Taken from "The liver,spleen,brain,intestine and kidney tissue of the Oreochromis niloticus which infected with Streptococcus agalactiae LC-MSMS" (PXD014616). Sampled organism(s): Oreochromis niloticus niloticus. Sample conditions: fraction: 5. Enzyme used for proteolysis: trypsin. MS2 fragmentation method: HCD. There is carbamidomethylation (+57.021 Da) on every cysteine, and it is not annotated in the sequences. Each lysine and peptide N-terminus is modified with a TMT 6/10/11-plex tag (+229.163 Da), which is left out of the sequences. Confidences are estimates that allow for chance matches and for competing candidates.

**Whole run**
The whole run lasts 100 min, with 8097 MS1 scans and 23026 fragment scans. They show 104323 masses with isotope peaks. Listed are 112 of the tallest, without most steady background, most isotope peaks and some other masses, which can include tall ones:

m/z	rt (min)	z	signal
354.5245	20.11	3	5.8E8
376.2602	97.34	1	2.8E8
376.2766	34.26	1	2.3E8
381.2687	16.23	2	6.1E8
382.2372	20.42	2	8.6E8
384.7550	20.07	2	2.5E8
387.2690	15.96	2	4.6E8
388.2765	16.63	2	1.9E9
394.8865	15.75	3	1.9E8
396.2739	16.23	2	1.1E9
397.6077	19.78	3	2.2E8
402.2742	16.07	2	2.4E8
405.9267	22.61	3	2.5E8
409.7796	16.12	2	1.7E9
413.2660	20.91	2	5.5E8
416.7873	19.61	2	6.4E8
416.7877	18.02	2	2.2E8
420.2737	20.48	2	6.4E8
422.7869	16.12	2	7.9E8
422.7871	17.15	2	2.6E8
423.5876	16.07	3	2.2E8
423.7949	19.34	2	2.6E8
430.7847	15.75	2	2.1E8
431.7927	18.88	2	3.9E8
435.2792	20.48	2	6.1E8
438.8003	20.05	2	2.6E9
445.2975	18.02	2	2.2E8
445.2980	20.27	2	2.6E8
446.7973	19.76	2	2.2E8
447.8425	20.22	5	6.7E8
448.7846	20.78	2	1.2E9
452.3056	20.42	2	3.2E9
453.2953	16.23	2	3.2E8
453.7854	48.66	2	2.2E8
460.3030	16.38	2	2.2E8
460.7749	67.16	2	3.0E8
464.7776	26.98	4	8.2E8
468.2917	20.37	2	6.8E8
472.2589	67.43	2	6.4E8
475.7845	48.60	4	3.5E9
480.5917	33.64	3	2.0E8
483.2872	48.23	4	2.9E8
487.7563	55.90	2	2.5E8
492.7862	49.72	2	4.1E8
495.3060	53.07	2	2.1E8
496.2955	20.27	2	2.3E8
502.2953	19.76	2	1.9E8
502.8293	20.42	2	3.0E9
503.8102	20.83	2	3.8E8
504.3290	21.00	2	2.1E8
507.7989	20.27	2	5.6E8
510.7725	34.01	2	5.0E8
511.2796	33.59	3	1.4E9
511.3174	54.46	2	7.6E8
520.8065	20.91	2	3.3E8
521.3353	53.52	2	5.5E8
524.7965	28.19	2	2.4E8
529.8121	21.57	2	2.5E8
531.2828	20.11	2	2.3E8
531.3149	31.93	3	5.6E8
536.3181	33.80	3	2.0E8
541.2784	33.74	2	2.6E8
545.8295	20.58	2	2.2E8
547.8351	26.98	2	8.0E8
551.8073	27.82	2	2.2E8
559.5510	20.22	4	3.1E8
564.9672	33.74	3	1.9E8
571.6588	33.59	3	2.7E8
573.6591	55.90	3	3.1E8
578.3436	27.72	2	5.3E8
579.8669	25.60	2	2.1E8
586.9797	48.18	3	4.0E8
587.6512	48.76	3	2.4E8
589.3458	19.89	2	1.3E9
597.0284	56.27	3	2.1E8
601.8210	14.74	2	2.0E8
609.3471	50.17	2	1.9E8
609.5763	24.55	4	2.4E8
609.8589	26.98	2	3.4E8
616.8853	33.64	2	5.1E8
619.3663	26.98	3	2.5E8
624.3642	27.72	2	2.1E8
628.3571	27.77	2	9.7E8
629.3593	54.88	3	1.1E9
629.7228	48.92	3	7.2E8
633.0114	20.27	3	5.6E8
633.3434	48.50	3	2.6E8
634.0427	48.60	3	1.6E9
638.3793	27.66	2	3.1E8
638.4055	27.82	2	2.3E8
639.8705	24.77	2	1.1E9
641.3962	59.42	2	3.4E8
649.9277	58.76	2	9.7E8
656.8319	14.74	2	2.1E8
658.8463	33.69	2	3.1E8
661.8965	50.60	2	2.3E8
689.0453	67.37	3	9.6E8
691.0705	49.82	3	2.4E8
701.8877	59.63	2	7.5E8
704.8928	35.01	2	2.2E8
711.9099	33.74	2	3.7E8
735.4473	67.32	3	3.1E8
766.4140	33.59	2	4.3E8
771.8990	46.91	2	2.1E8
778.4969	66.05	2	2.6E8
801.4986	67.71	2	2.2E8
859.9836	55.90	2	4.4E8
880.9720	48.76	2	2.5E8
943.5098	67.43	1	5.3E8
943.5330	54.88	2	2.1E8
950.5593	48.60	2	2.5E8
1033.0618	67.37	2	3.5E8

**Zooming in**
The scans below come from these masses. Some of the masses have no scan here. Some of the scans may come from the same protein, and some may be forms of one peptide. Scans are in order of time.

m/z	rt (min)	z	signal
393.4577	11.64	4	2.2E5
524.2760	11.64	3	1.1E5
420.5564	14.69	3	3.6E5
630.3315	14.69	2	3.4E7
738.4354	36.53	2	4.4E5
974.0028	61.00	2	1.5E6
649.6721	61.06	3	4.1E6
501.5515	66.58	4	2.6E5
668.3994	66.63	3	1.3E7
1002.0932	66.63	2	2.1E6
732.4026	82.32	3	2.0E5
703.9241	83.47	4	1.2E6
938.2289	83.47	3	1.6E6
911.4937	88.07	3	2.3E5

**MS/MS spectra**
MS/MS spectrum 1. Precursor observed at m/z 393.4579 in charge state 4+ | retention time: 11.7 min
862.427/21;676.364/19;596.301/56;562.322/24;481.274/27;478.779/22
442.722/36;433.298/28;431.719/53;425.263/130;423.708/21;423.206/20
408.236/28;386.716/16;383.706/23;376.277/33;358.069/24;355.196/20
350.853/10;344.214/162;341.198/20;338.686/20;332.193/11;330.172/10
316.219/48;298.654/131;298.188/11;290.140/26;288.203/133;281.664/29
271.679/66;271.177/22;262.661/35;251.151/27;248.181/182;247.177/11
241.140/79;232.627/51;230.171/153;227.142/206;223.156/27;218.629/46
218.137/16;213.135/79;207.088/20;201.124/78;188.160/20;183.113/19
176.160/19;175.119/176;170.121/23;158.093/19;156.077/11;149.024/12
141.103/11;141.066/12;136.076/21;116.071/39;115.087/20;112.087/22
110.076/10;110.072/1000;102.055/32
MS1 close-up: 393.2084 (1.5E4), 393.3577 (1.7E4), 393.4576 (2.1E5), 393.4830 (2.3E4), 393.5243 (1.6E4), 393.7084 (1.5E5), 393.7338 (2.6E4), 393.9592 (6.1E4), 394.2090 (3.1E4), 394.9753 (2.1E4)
Ion assignments: 175.12 (y1 +R), 288.20 (y2 +L), 425.26 (y3 +H), 213.14 (y3++), 562.32 (y4 +H), 281.66 (y4++), 676.36 (y5 +N), 338.69 (y5++), 862.43 (y7 +GE), 431.72 (y7++), 344.21 (b1 +N), 481.27 (b2 +H), 241.14 (b2++), 596.30 (b3 +D), 298.65 (b3++), 355.20 (b4++ +L), 383.71 (b5++ +G), 158.09 (y1-NH3), 271.18 (y2-NH3), 408.24 (y3-NH3), 330.17 (y5-NH3++), 423.21 (y7-NH3++), 232.63 (b2-NH3++), 290.14 (b3-NH3++), 316.22 (a1), 223.16 (int HL-CO), 251.15 (int HL), 102.06 (imm. E), 110.07 (imm. H), 112.09 (imm. R-NH3), 230.17 (intact tag), 423.71 (y7-NH3++ isotope)
Peptide candidates:
1. NHDLGENHHLR | 99%
Protein: Polypyrimidine tract-binding protein 1 (PTBP1, I3IWZ7)

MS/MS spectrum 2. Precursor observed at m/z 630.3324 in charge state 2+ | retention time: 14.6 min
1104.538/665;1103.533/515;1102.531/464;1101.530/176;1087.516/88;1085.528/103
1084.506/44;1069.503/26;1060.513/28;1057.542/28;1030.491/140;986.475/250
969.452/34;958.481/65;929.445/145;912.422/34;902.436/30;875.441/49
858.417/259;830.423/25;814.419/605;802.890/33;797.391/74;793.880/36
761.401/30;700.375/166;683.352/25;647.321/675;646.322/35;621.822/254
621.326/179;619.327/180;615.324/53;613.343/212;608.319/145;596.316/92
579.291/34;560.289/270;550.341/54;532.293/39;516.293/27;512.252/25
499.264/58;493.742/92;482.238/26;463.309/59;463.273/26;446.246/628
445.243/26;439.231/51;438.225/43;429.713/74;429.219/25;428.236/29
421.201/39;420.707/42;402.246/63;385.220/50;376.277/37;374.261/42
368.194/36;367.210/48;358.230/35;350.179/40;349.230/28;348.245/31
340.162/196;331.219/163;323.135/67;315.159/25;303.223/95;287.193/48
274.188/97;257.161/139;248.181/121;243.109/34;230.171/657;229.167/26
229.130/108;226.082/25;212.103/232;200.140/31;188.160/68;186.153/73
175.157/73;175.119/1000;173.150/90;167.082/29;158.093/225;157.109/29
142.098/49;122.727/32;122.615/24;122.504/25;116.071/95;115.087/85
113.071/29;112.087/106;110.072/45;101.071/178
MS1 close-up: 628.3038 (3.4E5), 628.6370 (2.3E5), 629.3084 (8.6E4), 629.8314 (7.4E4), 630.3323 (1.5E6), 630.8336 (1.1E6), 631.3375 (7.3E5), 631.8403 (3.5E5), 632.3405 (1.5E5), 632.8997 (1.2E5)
Ion assignments: 175.12 (y1 +R), 274.19 (y2 +V), 402.25 (y3 +Q), 516.29 (y4 +N), 613.34 (y5 +P), 700.38 (y6 +S), 814.42 (y7 +N), 929.45 (y8 +D), 331.22 (b1 +T), 446.25 (b2 +D), 560.29 (b3 +N), 647.32 (b4 +S), 858.42 (b6 +PN), 986.48 (b7 +Q), 157.11 (y1-H2O), 158.09 (y1-NH3), 257.16 (y2-NH3), 385.22 (y3-NH3), 499.26 (y4-NH3), 596.32 (y5-NH3), 683.35 (y6-NH3), 797.39 (y7-NH3), 912.42 (y8-NH3), 428.24 (b2-H2O), 969.45 (b7-NH3), 303.22 (a1), 532.29 (a3), 619.33 (a4), 830.42 (a6), 958.48 (a7), 621.33 (prec-H2O++), 621.82 (prec-NH3++), 212.10 (int PN), 243.11 (int NQ), 340.16 (int PNQ), 439.23 (int PNQV), 101.07 (imm. Q), 112.09 (imm. R-NH3), 230.17 (intact tag)
Peptide candidates:
1. TDNSPNQVR | 99%
Protein: Polypyrimidine tract-binding protein 1 (PTBP1, I3IWZ7)

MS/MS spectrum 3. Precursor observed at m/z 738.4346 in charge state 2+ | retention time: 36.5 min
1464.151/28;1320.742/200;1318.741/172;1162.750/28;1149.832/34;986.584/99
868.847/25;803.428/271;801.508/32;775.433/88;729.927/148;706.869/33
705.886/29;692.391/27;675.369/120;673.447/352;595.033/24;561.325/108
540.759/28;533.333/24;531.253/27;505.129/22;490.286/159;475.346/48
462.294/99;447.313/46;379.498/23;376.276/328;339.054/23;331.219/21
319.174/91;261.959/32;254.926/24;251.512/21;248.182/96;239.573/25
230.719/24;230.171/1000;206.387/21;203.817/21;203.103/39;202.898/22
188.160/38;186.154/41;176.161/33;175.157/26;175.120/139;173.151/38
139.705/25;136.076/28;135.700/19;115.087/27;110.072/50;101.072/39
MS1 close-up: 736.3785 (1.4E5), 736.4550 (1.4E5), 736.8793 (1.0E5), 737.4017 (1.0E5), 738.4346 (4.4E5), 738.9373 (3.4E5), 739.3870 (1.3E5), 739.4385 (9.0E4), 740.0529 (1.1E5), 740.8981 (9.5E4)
Ion assignments: 376.28 (y1 +K), 475.35 (y2 +V), 673.45 (y4 +PT), 801.51 (y5 +Q), 986.58 (y7 +AN), 490.29 (b2 +PY), 561.33 (b3 +A), 675.37 (b4 +N), 803.43 (b5 +Q), 462.29 (a2), 533.33 (a3), 775.43 (a5), 729.93 (prec-NH3++), 101.07 (imm. Q), 136.08 (imm. Y), 230.17 (intact tag)
Peptide candidates:
1. PYANQPTVK | 80%
2. another sequence or form | 20%
Protein: DNA-directed RNA polymerase II subunit RPB3 (POLR2C, A0A669B411), if the peptide is right

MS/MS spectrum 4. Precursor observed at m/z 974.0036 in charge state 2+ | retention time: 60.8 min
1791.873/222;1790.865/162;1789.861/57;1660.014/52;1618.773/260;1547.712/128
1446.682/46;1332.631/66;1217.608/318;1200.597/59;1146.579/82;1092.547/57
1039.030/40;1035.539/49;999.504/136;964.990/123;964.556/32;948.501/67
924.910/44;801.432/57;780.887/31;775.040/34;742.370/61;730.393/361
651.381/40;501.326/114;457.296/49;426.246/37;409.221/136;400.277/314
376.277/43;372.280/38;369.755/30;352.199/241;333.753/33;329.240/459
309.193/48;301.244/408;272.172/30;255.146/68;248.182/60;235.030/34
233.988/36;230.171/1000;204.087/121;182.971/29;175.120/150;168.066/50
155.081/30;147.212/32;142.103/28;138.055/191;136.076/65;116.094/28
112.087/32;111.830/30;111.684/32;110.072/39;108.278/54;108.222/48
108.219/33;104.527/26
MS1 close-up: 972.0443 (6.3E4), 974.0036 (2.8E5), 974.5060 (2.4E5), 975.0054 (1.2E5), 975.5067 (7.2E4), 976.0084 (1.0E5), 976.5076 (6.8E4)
Ion assignments: 175.12 (y1 +R), 272.17 (y2 +P), 426.25 (y4 +GP), 742.37 (y8), 999.50 (y11 +SGI), 1146.58 (y12 +F), 1217.61 (y13 +A), 1332.63 (y14 +D), 1446.68 (y15 +N), 1547.71 (y16 +T), 1618.77 (y17 +A), 329.24 (b1 +V), 400.28 (b2 +A), 501.33 (b3 +T), 730.39 (b5 +ND), 801.43 (b6 +A), 948.50 (b7 +F), 1035.54 (b8 +S), 1092.55 (b9 +G), 255.15 (y2-NH3), 352.20 (y3-NH3), 409.22 (y4-NH3), 1200.60 (y13-NH3), 301.24 (a1), 372.28 (a2), 964.99 (prec-H2O++), 155.08 (int GP), 112.09 (imm. R-NH3), 230.17 (intact tag)
Peptide candidates:
1. VATNDAFSGIGGMAGPPR | 99%
Protein: Far upstream element (FUSE) binding protein 1 (FUBP1, I3KPU6)

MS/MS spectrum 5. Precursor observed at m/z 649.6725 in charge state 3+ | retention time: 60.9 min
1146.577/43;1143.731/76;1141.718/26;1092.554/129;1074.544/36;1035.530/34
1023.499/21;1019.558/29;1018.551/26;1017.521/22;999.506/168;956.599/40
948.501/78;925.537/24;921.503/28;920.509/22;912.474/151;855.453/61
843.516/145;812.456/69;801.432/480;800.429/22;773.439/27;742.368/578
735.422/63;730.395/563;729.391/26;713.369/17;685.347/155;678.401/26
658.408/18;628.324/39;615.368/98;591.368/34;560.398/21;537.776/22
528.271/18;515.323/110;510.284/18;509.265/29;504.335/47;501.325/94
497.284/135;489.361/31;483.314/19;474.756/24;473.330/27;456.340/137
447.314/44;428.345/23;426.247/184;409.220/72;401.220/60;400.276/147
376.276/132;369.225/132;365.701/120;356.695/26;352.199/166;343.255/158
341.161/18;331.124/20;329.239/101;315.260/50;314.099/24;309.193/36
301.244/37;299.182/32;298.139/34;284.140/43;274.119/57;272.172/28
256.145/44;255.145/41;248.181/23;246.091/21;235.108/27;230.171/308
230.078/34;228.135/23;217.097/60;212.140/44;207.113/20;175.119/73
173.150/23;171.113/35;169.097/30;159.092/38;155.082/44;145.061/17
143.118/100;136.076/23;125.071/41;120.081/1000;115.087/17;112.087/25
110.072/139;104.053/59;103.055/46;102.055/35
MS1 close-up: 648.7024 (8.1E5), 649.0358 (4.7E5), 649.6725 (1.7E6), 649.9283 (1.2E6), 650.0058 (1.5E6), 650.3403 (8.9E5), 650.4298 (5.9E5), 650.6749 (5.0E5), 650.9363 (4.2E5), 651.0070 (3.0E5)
The same neutral mass as scan 4, in a different charge state and at about the same time. Recurring here: scan 4's b8, b9, y1, y2, y4, y8, y11 and y12.
Ion assignments: 175.12 (y1 +R), 272.17 (y2 +P), 369.23 (y3 +P), 426.25 (y4 +G), 497.28 (y5 +A), 628.32 (y6 +M), 685.35 (y7 +G), 742.37 (y8 +G), 855.45 (y9 +I), 912.47 (y10 +G), 999.51 (y11 +S), 1146.58 (y12 +F), 329.24 (b1 +V), 400.28 (b2 +A), 501.33 (b3 +T), 615.37 (b4 +N), 730.40 (b5 +D), 801.43 (b6 +A), 948.50 (b7 +F), 1035.53 (b8 +S), 1092.55 (b9 +G), 255.15 (y2-NH3), 352.20 (y3-NH3), 409.22 (y4-NH3), 483.31 (b3-H2O), 713.37 (b5-NH3), 1017.52 (b8-H2O), 1074.54 (b9-H2O), 301.24 (a1), 473.33 (a3), 773.44 (a6), 920.51 (a7), 143.12 (int GI-CO), 145.06 (int SG), 155.08 (int GP), 171.11 (int GI), 207.11 (int FS-CO), 217.10 (int FS-H2O), 228.14 (int GIG), 230.08 (int ND), 235.11 (int FS), 246.09 (int GGM), 331.12 (int TND), 104.05 (imm. M), 112.09 (imm. R-NH3), 120.08 (imm. F), 230.17 (intact tag)
Peptide candidates:
1. VATNDAFSGIGGMAGPPR | 99%
Protein: Far upstream element (FUSE) binding protein 1 (FUBP1, I3KPU6)

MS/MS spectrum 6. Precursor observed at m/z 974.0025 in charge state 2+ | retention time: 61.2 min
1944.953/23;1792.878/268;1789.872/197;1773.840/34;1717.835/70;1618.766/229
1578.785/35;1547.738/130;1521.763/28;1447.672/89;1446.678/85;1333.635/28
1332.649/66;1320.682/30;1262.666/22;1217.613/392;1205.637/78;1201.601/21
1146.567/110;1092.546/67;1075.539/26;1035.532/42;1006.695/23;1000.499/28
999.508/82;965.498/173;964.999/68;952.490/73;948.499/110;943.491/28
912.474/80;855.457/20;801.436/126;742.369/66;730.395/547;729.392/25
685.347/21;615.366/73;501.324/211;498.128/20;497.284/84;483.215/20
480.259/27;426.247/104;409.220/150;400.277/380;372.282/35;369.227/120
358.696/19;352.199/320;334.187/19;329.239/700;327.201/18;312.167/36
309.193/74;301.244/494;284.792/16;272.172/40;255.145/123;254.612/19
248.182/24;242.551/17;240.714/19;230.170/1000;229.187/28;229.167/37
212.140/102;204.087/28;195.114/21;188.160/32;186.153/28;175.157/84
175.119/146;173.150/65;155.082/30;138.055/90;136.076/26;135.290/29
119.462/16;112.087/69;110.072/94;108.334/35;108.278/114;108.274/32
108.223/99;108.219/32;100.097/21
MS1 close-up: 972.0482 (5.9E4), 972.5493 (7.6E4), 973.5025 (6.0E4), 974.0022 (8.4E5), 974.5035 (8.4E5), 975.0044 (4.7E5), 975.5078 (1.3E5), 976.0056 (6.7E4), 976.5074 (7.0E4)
Same precursor as scan 4 and at about the same time. Shared peaks include that scan's y8, y11, y12, y13, y14, y15, y16 and y17.
Ion assignments: 175.12 (y1 +R), 272.17 (y2 +P), 369.23 (y3 +P), 426.25 (y4 +G), 497.28 (y5 +A), 685.35 (y7 +GM), 742.37 (y8 +G), 855.46 (y9 +I), 912.47 (y10 +G), 999.51 (y11 +S), 1146.57 (y12 +F), 1217.61 (y13 +A), 1332.65 (y14 +D), 1446.68 (y15 +N), 1547.74 (y16 +T), 1618.77 (y17 +A), 329.24 (b1 +V), 400.28 (b2 +A), 501.32 (b3 +T), 615.37 (b4 +N), 730.40 (b5 +D), 801.44 (b6 +A), 948.50 (b7 +F), 1035.53 (b8 +S), 1092.55 (b9 +G), 1205.64 (b10 +I), 1262.67 (b11 +G), 1521.76 (b14 +GMA), 1578.79 (b15 +G), 255.15 (y2-NH3), 352.20 (y3-NH3), 409.22 (y4-NH3), 480.26 (y5-NH3), 301.24 (a1), 372.28 (a2), 965.00 (prec-H2O++), 965.50 (prec-NH3++), 155.08 (int GP), 195.11 (int PP), 112.09 (imm. R-NH3), 230.17 (intact tag), 1447.67 (y15 isotope)
Peptide candidates:
1. VATNDAFSGIGGMAGPPR | 99%
Protein: Far upstream element (FUSE) binding protein 1 (FUBP1, I3KPU6)

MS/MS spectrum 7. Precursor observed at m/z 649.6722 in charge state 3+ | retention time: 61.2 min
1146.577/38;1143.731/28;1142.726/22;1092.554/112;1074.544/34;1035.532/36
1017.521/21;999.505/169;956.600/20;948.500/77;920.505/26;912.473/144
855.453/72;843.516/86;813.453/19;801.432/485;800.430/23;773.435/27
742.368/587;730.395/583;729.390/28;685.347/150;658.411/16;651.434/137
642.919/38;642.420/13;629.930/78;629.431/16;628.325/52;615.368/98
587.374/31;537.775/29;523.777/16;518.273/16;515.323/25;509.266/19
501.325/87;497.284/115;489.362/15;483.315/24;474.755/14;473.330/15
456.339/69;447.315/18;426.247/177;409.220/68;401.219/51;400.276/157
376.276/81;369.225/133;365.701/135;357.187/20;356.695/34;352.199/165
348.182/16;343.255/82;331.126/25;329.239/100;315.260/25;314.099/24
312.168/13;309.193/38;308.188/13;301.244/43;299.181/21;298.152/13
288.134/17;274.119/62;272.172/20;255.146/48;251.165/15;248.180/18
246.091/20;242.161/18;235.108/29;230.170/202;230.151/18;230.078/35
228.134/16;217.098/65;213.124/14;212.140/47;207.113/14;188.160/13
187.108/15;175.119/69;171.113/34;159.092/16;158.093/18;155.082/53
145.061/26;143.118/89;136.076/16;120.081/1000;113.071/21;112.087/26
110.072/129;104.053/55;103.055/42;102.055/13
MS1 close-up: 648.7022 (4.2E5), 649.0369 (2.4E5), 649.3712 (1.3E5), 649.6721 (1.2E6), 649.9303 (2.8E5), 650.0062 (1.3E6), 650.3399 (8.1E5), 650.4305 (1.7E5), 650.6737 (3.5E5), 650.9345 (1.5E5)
The same precursor as scan 5 and at about the same time. Recurring here: scan 5's y5, y6, y7, y8, y9, y10, y11 and y12.
Ion assignments: 175.12 (y1 +R), 272.17 (y2 +P), 369.23 (y3 +P), 426.25 (y4 +G), 497.28 (y5 +A), 628.33 (y6 +M), 685.35 (y7 +G), 742.37 (y8 +G), 855.45 (y9 +I), 912.47 (y10 +G), 999.51 (y11 +S), 1146.58 (y12 +F), 329.24 (b1 +V), 400.28 (b2 +A), 501.33 (b3 +T), 615.37 (b4 +N), 730.40 (b5 +D), 801.43 (b6 +A), 948.50 (b7 +F), 1035.53 (b8 +S), 1092.55 (b9 +G), 158.09 (y1-NH3), 255.15 (y2-NH3), 352.20 (y3-NH3), 409.22 (y4-NH3), 483.32 (b3-H2O), 1017.52 (b8-H2O), 1074.54 (b9-H2O), 301.24 (a1), 473.33 (a3), 587.37 (a4), 773.44 (a6), 920.51 (a7), 143.12 (int GI-CO), 145.06 (int SG), 155.08 (int GP), 171.11 (int GI), 207.11 (int FS-CO), 217.10 (int FS-H2O), 228.13 (int GIG), 230.08 (int ND), 235.11 (int FS), 246.09 (int GGM), 331.13 (int TND), 104.05 (imm. M), 112.09 (imm. R-NH3), 120.08 (imm. F), 230.17 (intact tag)
Peptide candidates:
1. VATNDAFSGIGGMAGPPR | 99%
Protein: Far upstream element (FUSE) binding protein 1 (FUBP1, I3KPU6)

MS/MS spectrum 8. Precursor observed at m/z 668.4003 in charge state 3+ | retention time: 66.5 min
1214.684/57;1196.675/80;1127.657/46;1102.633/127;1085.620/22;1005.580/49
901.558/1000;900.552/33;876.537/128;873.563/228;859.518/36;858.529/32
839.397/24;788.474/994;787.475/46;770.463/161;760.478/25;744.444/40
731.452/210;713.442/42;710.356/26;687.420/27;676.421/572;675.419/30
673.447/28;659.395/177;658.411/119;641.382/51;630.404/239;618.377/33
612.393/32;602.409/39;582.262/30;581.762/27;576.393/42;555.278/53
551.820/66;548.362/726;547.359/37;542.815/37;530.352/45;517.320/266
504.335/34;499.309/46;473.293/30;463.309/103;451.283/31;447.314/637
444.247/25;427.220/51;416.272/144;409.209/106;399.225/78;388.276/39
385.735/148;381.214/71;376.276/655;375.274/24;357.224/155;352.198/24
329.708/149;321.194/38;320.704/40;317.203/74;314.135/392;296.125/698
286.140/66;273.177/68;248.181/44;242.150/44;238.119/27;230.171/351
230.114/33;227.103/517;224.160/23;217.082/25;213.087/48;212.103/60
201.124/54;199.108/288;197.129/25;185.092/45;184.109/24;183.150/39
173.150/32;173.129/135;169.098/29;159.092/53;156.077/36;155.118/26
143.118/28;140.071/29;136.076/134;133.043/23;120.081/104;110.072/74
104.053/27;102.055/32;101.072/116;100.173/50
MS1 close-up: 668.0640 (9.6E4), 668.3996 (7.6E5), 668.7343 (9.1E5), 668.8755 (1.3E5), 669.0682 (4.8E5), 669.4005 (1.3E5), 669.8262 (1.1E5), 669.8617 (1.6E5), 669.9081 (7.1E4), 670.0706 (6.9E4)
Ion assignments: 376.28 (y1 +K), 447.31 (y2 +A), 224.16 (y2++), 548.36 (y3 +T), 676.42 (y4 +Q), 876.54 (y6 +SI), 1005.58 (y7 +E), 1102.63 (y8 +P), 551.82 (y8++), 317.20 (b1 +S), 416.27 (b2 +V), 517.32 (b3 +T), 630.40 (b4 +L), 731.45 (b5 +T), 788.47 (b6 +G), 901.56 (b7 +L), 1127.66 (b9 +PE), 1214.68 (b10 +S), 530.35 (y3-H2O), 658.41 (y4-H2O), 659.40 (y4-NH3), 329.71 (y4-H2O++), 858.53 (y6-H2O), 859.52 (y6-NH3), 542.82 (y8-H2O++), 499.31 (b3-H2O), 612.39 (b4-H2O), 713.44 (b5-H2O), 770.46 (b6-H2O), 1196.68 (b10-H2O), 388.28 (a2), 602.41 (a4), 760.48 (a6), 873.56 (a7), 173.13 (int VT-CO), 199.11 (int PE-CO), 201.12 (int VT), 212.10 (int QT-H2O), 217.08 (int ES), 227.10 (int PE), 230.11 (int QT), 242.15 (int IQ), 296.13 (int PES-H2O), 314.14 (int PES), 427.22 (int LPES), 555.28 (int PESIQ), 101.07 (imm. Q), 102.06 (imm. E), 230.17 (intact tag)
Peptide candidates:
1. SVTLTGLPESIQTAK | 99%
Protein: Far upstream element (FUSE) binding protein 1 (FUBP1, I3KPU6)

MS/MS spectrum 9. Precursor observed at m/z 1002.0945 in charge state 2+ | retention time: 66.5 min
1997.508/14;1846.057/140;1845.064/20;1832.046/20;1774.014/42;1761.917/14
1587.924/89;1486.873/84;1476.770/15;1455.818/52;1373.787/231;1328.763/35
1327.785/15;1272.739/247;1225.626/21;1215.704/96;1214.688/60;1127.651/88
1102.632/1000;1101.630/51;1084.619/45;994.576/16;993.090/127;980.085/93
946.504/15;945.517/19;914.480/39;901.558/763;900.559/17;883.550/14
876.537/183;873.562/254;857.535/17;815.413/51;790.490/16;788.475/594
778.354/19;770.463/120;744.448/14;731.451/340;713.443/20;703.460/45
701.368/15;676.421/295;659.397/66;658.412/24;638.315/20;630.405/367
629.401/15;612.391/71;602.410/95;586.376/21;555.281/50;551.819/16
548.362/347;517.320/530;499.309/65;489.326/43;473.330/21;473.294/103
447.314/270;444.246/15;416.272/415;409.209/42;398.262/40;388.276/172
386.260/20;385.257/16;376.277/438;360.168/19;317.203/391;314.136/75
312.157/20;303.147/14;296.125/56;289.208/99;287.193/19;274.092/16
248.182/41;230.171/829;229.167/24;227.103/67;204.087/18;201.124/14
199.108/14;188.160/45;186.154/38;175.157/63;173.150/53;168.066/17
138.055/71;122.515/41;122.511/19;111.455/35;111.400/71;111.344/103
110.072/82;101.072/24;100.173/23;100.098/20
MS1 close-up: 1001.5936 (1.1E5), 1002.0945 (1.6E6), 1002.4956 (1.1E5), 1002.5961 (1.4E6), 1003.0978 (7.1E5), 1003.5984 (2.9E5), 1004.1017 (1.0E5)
The same neutral mass as scan 8, in a different charge state and at about the same time. The peaks in common include scan 8's b10, y1, y2, y3, y4, y6, y8 and y8++.
Ion assignments: 376.28 (y1 +K), 447.31 (y2 +A), 548.36 (y3 +T), 676.42 (y4 +Q), 876.54 (y6 +SI), 1102.63 (y8 +PE), 551.82 (y8++), 1272.74 (y10 +GL), 1373.79 (y11 +T), 1486.87 (y12 +L), 1587.92 (y13 +T), 317.20 (b1 +S), 416.27 (b2 +V), 517.32 (b3 +T), 630.41 (b4 +L), 731.45 (b5 +T), 788.48 (b6 +G), 901.56 (b7 +L), 1127.65 (b9 +PE), 1214.69 (b10 +S), 1455.82 (b12 +IQ), 658.41 (y4-H2O), 659.40 (y4-NH3), 1084.62 (y8-H2O), 398.26 (b2-H2O), 499.31 (b3-H2O), 612.39 (b4-H2O), 713.44 (b5-H2O), 770.46 (b6-H2O), 883.55 (b7-H2O), 289.21 (a1), 388.28 (a2), 489.33 (a3), 602.41 (a4), 703.46 (a5), 873.56 (a7), 993.09 (prec-H2O++), 199.11 (int PE-CO), 201.12 (int VT), 227.10 (int PE), 296.13 (int PES-H2O), 314.14 (int PES), 555.28 (int PESIQ), 101.07 (imm. Q), 230.17 (intact tag)
Peptide candidates:
1. SVTLTGLPESIQTAK | 99%
Protein: Far upstream element (FUSE) binding protein 1 (FUBP1, I3KPU6)

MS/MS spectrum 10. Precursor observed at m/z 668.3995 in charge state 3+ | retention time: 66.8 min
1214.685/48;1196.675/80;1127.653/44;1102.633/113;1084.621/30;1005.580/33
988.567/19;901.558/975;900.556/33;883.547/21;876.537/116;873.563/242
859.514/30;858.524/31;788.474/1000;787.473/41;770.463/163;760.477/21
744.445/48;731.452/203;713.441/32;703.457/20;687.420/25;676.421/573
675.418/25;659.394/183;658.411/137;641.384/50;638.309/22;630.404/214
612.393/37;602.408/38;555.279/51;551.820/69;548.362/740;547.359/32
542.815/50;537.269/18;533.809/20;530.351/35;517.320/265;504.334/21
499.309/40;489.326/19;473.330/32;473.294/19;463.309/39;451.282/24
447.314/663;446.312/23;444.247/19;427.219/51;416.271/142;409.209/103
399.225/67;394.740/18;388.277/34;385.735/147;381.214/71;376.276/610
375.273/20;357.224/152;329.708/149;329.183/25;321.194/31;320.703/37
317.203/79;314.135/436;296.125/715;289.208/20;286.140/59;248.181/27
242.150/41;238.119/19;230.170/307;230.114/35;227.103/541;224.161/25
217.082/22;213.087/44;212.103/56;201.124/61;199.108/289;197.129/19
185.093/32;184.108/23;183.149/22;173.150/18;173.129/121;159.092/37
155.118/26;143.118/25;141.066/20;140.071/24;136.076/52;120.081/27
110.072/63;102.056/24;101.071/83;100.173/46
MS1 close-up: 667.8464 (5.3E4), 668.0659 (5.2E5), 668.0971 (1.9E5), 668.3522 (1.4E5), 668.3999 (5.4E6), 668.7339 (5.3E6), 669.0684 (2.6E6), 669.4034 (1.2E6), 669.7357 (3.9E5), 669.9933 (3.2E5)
Same neutral mass as scan 9, in a different charge state and at about the same time. The peaks in common include scan 9's b10, y1, y2, y3, y4, y6, y8 and y8++.
Ion assignments: 376.28 (y1 +K), 447.31 (y2 +A), 224.16 (y2++), 548.36 (y3 +T), 676.42 (y4 +Q), 876.54 (y6 +SI), 1005.58 (y7 +E), 1102.63 (y8 +P), 551.82 (y8++), 317.20 (b1 +S), 416.27 (b2 +V), 517.32 (b3 +T), 630.40 (b4 +L), 731.45 (b5 +T), 788.47 (b6 +G), 901.56 (b7 +L), 1127.65 (b9 +PE), 1214.69 (b10 +S), 530.35 (y3-H2O), 658.41 (y4-H2O), 659.39 (y4-NH3), 329.71 (y4-H2O++), 858.52 (y6-H2O), 859.51 (y6-NH3), 1084.62 (y8-H2O), 542.82 (y8-H2O++), 499.31 (b3-H2O), 612.39 (b4-H2O), 713.44 (b5-H2O), 770.46 (b6-H2O), 883.55 (b7-H2O), 1196.68 (b10-H2O), 289.21 (a1), 388.28 (a2), 489.33 (a3), 602.41 (a4), 703.46 (a5), 760.48 (a6), 873.56 (a7), 173.13 (int VT-CO), 199.11 (int PE-CO), 201.12 (int VT), 212.10 (int QT-H2O), 217.08 (int ES), 227.10 (int PE), 230.11 (int QT), 242.15 (int IQ), 296.13 (int PES-H2O), 314.14 (int PES), 329.18 (int SIQ), 427.22 (int LPES), 555.28 (int PESIQ), 101.07 (imm. Q), 102.06 (imm. E), 230.17 (intact tag)
Peptide candidates:
1. SVTLTGLPESIQTAK | 99%
Protein: Far upstream element (FUSE) binding protein 1 (FUBP1, I3KPU6)

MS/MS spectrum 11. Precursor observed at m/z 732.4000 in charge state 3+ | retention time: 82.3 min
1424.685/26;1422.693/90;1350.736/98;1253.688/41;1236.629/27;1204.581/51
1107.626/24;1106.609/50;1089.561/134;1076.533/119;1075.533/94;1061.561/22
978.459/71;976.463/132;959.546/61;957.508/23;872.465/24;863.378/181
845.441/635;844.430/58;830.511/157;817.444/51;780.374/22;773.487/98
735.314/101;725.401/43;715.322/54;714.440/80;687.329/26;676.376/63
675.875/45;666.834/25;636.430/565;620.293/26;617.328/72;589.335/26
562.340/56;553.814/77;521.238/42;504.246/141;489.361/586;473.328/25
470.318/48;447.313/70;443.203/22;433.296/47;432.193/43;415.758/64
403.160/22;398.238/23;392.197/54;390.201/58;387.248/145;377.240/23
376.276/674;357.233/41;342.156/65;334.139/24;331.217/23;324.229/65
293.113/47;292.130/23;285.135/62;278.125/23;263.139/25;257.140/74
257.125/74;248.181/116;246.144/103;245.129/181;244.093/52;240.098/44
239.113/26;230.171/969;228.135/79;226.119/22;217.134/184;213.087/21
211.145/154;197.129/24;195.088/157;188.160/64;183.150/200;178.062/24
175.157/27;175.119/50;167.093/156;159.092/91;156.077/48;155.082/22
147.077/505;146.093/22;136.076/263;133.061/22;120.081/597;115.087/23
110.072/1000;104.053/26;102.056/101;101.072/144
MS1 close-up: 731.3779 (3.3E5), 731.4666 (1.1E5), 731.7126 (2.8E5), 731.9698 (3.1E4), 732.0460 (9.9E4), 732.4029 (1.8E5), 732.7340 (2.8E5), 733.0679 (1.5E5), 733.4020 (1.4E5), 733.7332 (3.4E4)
Ion assignments: 376.28 (y1 +K), 489.36 (y2 +L), 636.43 (y3 +F), 773.49 (y4 +H), 387.25 (y4++), 830.51 (y5 +G), 415.76 (y5++), 959.55 (y6 +E), 553.81 (y7++ +F), 1253.69 (y8 +F), 1350.74 (y9 +P), 675.88 (y9++), 390.20 (b1 +C), 504.25 (b2 +N), 617.33 (b3 +L), 845.44 (b5 +DI), 1089.56 (b7 +PF), 1236.63 (b8 +F), 1422.69 (b10 +EG), 780.37 (b11++ +H), 715.32 (b4-NH3), 589.34 (a3), 817.44 (a5), 1061.56 (a7), 167.09 (int GH-CO), 183.15 (int IP-CO), 195.09 (int GH), 211.15 (int IP), 217.13 (int PF-CO), 228.14 (int NL), 245.13 (int PF), 257.14 (int HF-CO), 285.14 (int HF), 334.14 (int FEG), 342.16 (int GHF), 392.20 (int PFF), 521.24 (int PFFE), 102.06 (imm. E), 110.07 (imm. H), 120.08 (imm. F), 230.17 (intact tag), 676.38 (y9++ isotope)
Peptide candidates:
1. CNLDIPFFEGHFLK | 99%
Protein: FHF complex subunit HOOK interacting protein 2 (FHIP2A, I3JV87)

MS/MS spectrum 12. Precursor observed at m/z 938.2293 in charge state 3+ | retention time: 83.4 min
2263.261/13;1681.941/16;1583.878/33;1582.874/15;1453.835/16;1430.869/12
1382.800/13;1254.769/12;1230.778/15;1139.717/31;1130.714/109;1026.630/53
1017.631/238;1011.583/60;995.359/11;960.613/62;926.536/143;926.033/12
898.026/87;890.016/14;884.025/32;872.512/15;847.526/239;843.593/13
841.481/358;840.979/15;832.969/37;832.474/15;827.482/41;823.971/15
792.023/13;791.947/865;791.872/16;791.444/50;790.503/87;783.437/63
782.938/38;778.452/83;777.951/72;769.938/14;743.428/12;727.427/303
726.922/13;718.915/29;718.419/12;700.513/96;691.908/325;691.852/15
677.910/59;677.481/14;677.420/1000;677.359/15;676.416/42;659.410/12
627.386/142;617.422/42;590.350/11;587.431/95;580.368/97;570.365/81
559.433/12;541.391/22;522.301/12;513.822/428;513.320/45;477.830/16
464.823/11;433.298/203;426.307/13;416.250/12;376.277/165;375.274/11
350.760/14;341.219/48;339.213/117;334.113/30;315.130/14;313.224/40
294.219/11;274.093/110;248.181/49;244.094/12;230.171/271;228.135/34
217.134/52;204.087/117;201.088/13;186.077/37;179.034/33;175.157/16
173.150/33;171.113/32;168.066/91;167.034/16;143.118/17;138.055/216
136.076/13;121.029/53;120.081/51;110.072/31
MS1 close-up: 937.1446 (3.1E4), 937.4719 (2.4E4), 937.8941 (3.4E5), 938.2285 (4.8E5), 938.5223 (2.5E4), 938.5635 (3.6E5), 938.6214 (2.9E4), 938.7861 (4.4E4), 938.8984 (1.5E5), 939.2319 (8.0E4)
Ion assignments: 376.28 (y1 +K), 433.30 (y2 +G), 580.37 (y3 +F), 677.42 (y4 +P), 339.21 (y4++), 790.50 (y5 +L), 847.53 (y6 +G), 960.61 (y7 +L), 1017.63 (y8 +G), 1130.71 (y9 +I), 587.43 (b1 +K), 294.22 (b1++), 700.51 (b2 +L), 350.76 (b2++), 1026.63 (b5 +PND), 513.82 (b5++), 1139.72 (b6 +I), 570.37 (b6++), 627.39 (b7++ +N), 1382.80 (b8 +E), 691.91 (b8++), 1453.84 (b9 +A), 727.43 (b9++), 1582.87 (b10 +E), 791.95 (b10++), 1681.94 (b11 +V), 841.48 (b11++), 898.03 (b12++ +I), 926.54 (b13++ +G), 1011.58 (b15++ +LG), 659.41 (y4-H2O), 718.42 (b9-H2O++), 718.92 (b9-NH3++), 782.94 (b10-H2O++), 783.44 (b10-NH3++), 832.47 (b11-H2O++), 832.97 (b11-NH3++), 559.43 (a1), 143.12 (int IG-CO), 171.11 (int IG), 201.09 (int EA), 228.14 (int IN), 244.09 (int NE), 315.13 (int NEA), 341.22 (int IGLG), 120.08 (imm. F), 230.17 (intact tag), 1583.88 (b10 isotope)
Peptide candidates:
1. KLPNDINEAEVIGLGLPFGK via the M+1 peak | 99%
Protein: Polypyrimidine tract-binding protein 1 (PTBP1, I3IWZ7)

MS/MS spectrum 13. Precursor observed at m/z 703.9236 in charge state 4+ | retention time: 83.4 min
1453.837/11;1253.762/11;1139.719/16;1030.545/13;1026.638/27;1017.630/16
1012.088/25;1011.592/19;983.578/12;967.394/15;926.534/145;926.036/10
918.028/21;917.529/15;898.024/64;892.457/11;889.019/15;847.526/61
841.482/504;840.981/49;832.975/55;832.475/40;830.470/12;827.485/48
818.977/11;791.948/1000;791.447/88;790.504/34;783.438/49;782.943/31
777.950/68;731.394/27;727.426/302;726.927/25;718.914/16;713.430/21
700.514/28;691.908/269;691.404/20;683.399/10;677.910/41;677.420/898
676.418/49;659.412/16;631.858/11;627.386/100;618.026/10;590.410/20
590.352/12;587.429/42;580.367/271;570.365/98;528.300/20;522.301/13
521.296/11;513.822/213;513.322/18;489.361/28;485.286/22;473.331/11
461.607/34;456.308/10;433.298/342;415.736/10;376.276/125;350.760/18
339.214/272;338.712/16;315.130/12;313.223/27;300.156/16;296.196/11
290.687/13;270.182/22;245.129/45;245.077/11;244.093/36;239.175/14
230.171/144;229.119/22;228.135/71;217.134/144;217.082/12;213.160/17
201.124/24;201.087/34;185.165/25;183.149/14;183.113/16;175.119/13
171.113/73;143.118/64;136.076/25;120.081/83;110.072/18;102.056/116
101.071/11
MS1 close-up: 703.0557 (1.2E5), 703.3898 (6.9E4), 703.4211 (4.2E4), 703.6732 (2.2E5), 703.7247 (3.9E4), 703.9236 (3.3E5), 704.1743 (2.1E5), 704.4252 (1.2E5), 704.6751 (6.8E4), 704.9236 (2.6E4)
Ion assignments: 376.28 (y1 +K), 433.30 (y2 +G), 580.37 (y3 +F), 290.69 (y3++), 677.42 (y4 +P), 339.21 (y4++), 790.50 (y5 +L), 847.53 (y6 +G), 1017.63 (y8 +GL), 587.43 (b1 +K), 700.51 (b2 +L), 350.76 (b2++), 456.31 (b4++ +PN), 1026.64 (b5 +D), 513.82 (b5++), 1139.72 (b6 +I), 570.37 (b6++), 1253.76 (b7 +N), 627.39 (b7++), 691.91 (b8++ +E), 1453.84 (b9 +A), 727.43 (b9++), 791.95 (b10++ +E), 841.48 (b11++ +V), 898.02 (b12++ +I), 926.53 (b13++ +G), 1011.59 (b15++ +LG), 659.41 (y4-H2O), 683.40 (b8-NH3++), 718.91 (b9-NH3++), 782.94 (b10-H2O++), 783.44 (b10-NH3++), 832.48 (b11-H2O++), 832.98 (b11-NH3++), 889.02 (b12-H2O++), 917.53 (b13-H2O++), 918.03 (b13-NH3++), 143.12 (int IG-CO), 171.11 (int IG), 185.17 (int VI-CO), 201.09 (int EA), 201.12 (int DI-CO), 213.16 (int VI), 217.13 (int PF-CO), 228.14 (int IN), 229.12 (int DI), 244.09 (int NE), 245.13 (int PF), 270.18 (int VIG), 300.16 (int AEV), 315.13 (int NEA), 102.06 (imm. E), 120.08 (imm. F), 230.17 (intact tag), 1012.09 (b15++ isotope)
Peptide candidates:
1. KLPNDINEAEVIGLGLPFGK via the M+1 peak | 99%
Protein: Polypyrimidine tract-binding protein 1 (PTBP1, I3IWZ7)

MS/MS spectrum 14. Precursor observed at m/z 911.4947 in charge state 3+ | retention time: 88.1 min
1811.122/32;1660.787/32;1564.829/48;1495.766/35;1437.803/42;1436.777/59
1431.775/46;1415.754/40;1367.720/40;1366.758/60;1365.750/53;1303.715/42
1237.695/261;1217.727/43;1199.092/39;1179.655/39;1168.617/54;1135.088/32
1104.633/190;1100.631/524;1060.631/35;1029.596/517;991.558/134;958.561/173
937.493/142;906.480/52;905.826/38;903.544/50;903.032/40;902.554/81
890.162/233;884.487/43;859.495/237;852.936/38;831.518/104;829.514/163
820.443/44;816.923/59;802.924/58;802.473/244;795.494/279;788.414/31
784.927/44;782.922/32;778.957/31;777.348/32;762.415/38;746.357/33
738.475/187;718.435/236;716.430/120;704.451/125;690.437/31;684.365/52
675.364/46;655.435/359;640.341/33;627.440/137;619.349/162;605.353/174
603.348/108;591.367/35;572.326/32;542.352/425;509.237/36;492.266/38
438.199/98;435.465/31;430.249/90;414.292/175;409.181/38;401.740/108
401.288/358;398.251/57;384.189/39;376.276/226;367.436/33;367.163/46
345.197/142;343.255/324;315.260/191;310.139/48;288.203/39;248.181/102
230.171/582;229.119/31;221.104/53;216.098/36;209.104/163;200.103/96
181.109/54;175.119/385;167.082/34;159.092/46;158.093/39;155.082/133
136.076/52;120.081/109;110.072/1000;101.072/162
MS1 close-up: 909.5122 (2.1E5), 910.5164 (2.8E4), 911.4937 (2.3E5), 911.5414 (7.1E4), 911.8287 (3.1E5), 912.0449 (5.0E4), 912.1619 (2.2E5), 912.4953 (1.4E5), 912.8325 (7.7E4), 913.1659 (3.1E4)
Ion assignments: 175.12 (y1 +R), 288.20 (y2 +L), 401.29 (y3 +L), 603.35 (y5 +SD), 716.43 (y6 +I), 829.51 (y7 +I), 958.56 (y8 +E), 1029.60 (y9 +A), 1100.63 (y10 +A), 1237.70 (y11 +H), 619.35 (y11++), 1365.75 (y12 +Q), 1436.78 (y13 +A), 1564.83 (y14 +Q), 782.92 (y14++), 937.49 (y17++ +PPD), 343.26 (b1 +I), 414.29 (b2 +A), 542.35 (b3 +Q), 655.44 (b4 +I), 802.47 (b5 +M[+15.9949]), 859.50 (b6 +G), 1168.62 (b9 +PPD), 1367.72 (b11 +QA), 1495.77 (b12 +Q), 816.92 (b13++ +H), 158.09 (y1-NH3), 738.48 (b5-CH4SO), 795.49 (b6-CH4SO), 1104.63 (b9-CH4SO), 1303.72 (b11-CH4SO), 1431.78 (b12-CH4SO), 315.26 (a1), 627.44 (a4), 890.16 (prec-CH4SO+++), 905.83 (prec-NH3+++), 155.08 (int GP), 181.11 (int HA-CO), 200.10 (int AQ), 209.10 (int HA), 229.12 (int DL), 310.14 (int PPD), 367.16 (int GPPD), 409.18 (int HAAE), 438.20 (int PPDQ), 509.24 (int PPDQA), 101.07 (imm. Q), 110.07 (imm. H), 230.17 (intact tag), 1366.76 (y12 isotope)
Peptide candidates:
1. IAQIM[+15.9949]GPPDQAQHAAEIISDLLR | 99%
Protein: Far upstream element (FUSE) binding protein 1 (FUBP1, I3KPU6)

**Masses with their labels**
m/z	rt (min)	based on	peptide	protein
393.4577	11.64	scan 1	NHDLGENHHLR	PTBP1
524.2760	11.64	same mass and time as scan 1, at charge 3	NHDLGENHHLR	PTBP1
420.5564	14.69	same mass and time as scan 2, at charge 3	TDNSPNQVR	PTBP1
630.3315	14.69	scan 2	TDNSPNQVR	PTBP1
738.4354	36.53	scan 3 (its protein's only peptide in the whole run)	PYANQPTVK (uncertain)	POLR2C, if the peptide is right (rests on one peptide)
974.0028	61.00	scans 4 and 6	VATNDAFSGIGGMAGPPR	FUBP1
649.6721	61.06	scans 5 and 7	VATNDAFSGIGGMAGPPR	FUBP1
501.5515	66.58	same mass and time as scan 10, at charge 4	SVTLTGLPESIQTAK	FUBP1
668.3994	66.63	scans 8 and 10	SVTLTGLPESIQTAK	FUBP1
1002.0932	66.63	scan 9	SVTLTGLPESIQTAK	FUBP1
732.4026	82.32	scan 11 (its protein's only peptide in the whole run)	CNLDIPFFEGHFLK	FHIP2A (rests on one peptide)
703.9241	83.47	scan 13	KLPNDINEAEVIGLGLPFGK via the M+1 peak	PTBP1
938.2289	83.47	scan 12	KLPNDINEAEVIGLGLPFGK via the M+1 peak	PTBP1
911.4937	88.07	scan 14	IAQIM[+15.9949]GPPDQAQHAAEIISDLLR	FUBP1

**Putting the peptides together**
- Scans 1, 2, 12 and 13: 3 peptides of Polypyrimidine tract-binding protein 1 (PTBP1, I3IWZ7). These scans cover residues 134-153, 207-215 and 613-623 of its 631 residues.
- Scans 4, 5, 6, 7, 8, 9, 10 and 14: 3 peptides of Far upstream element (FUSE) binding protein 1 (FUBP1, I3KPU6). These scans cover residues 69-86, 134-148 and 307-329 of its 671 residues.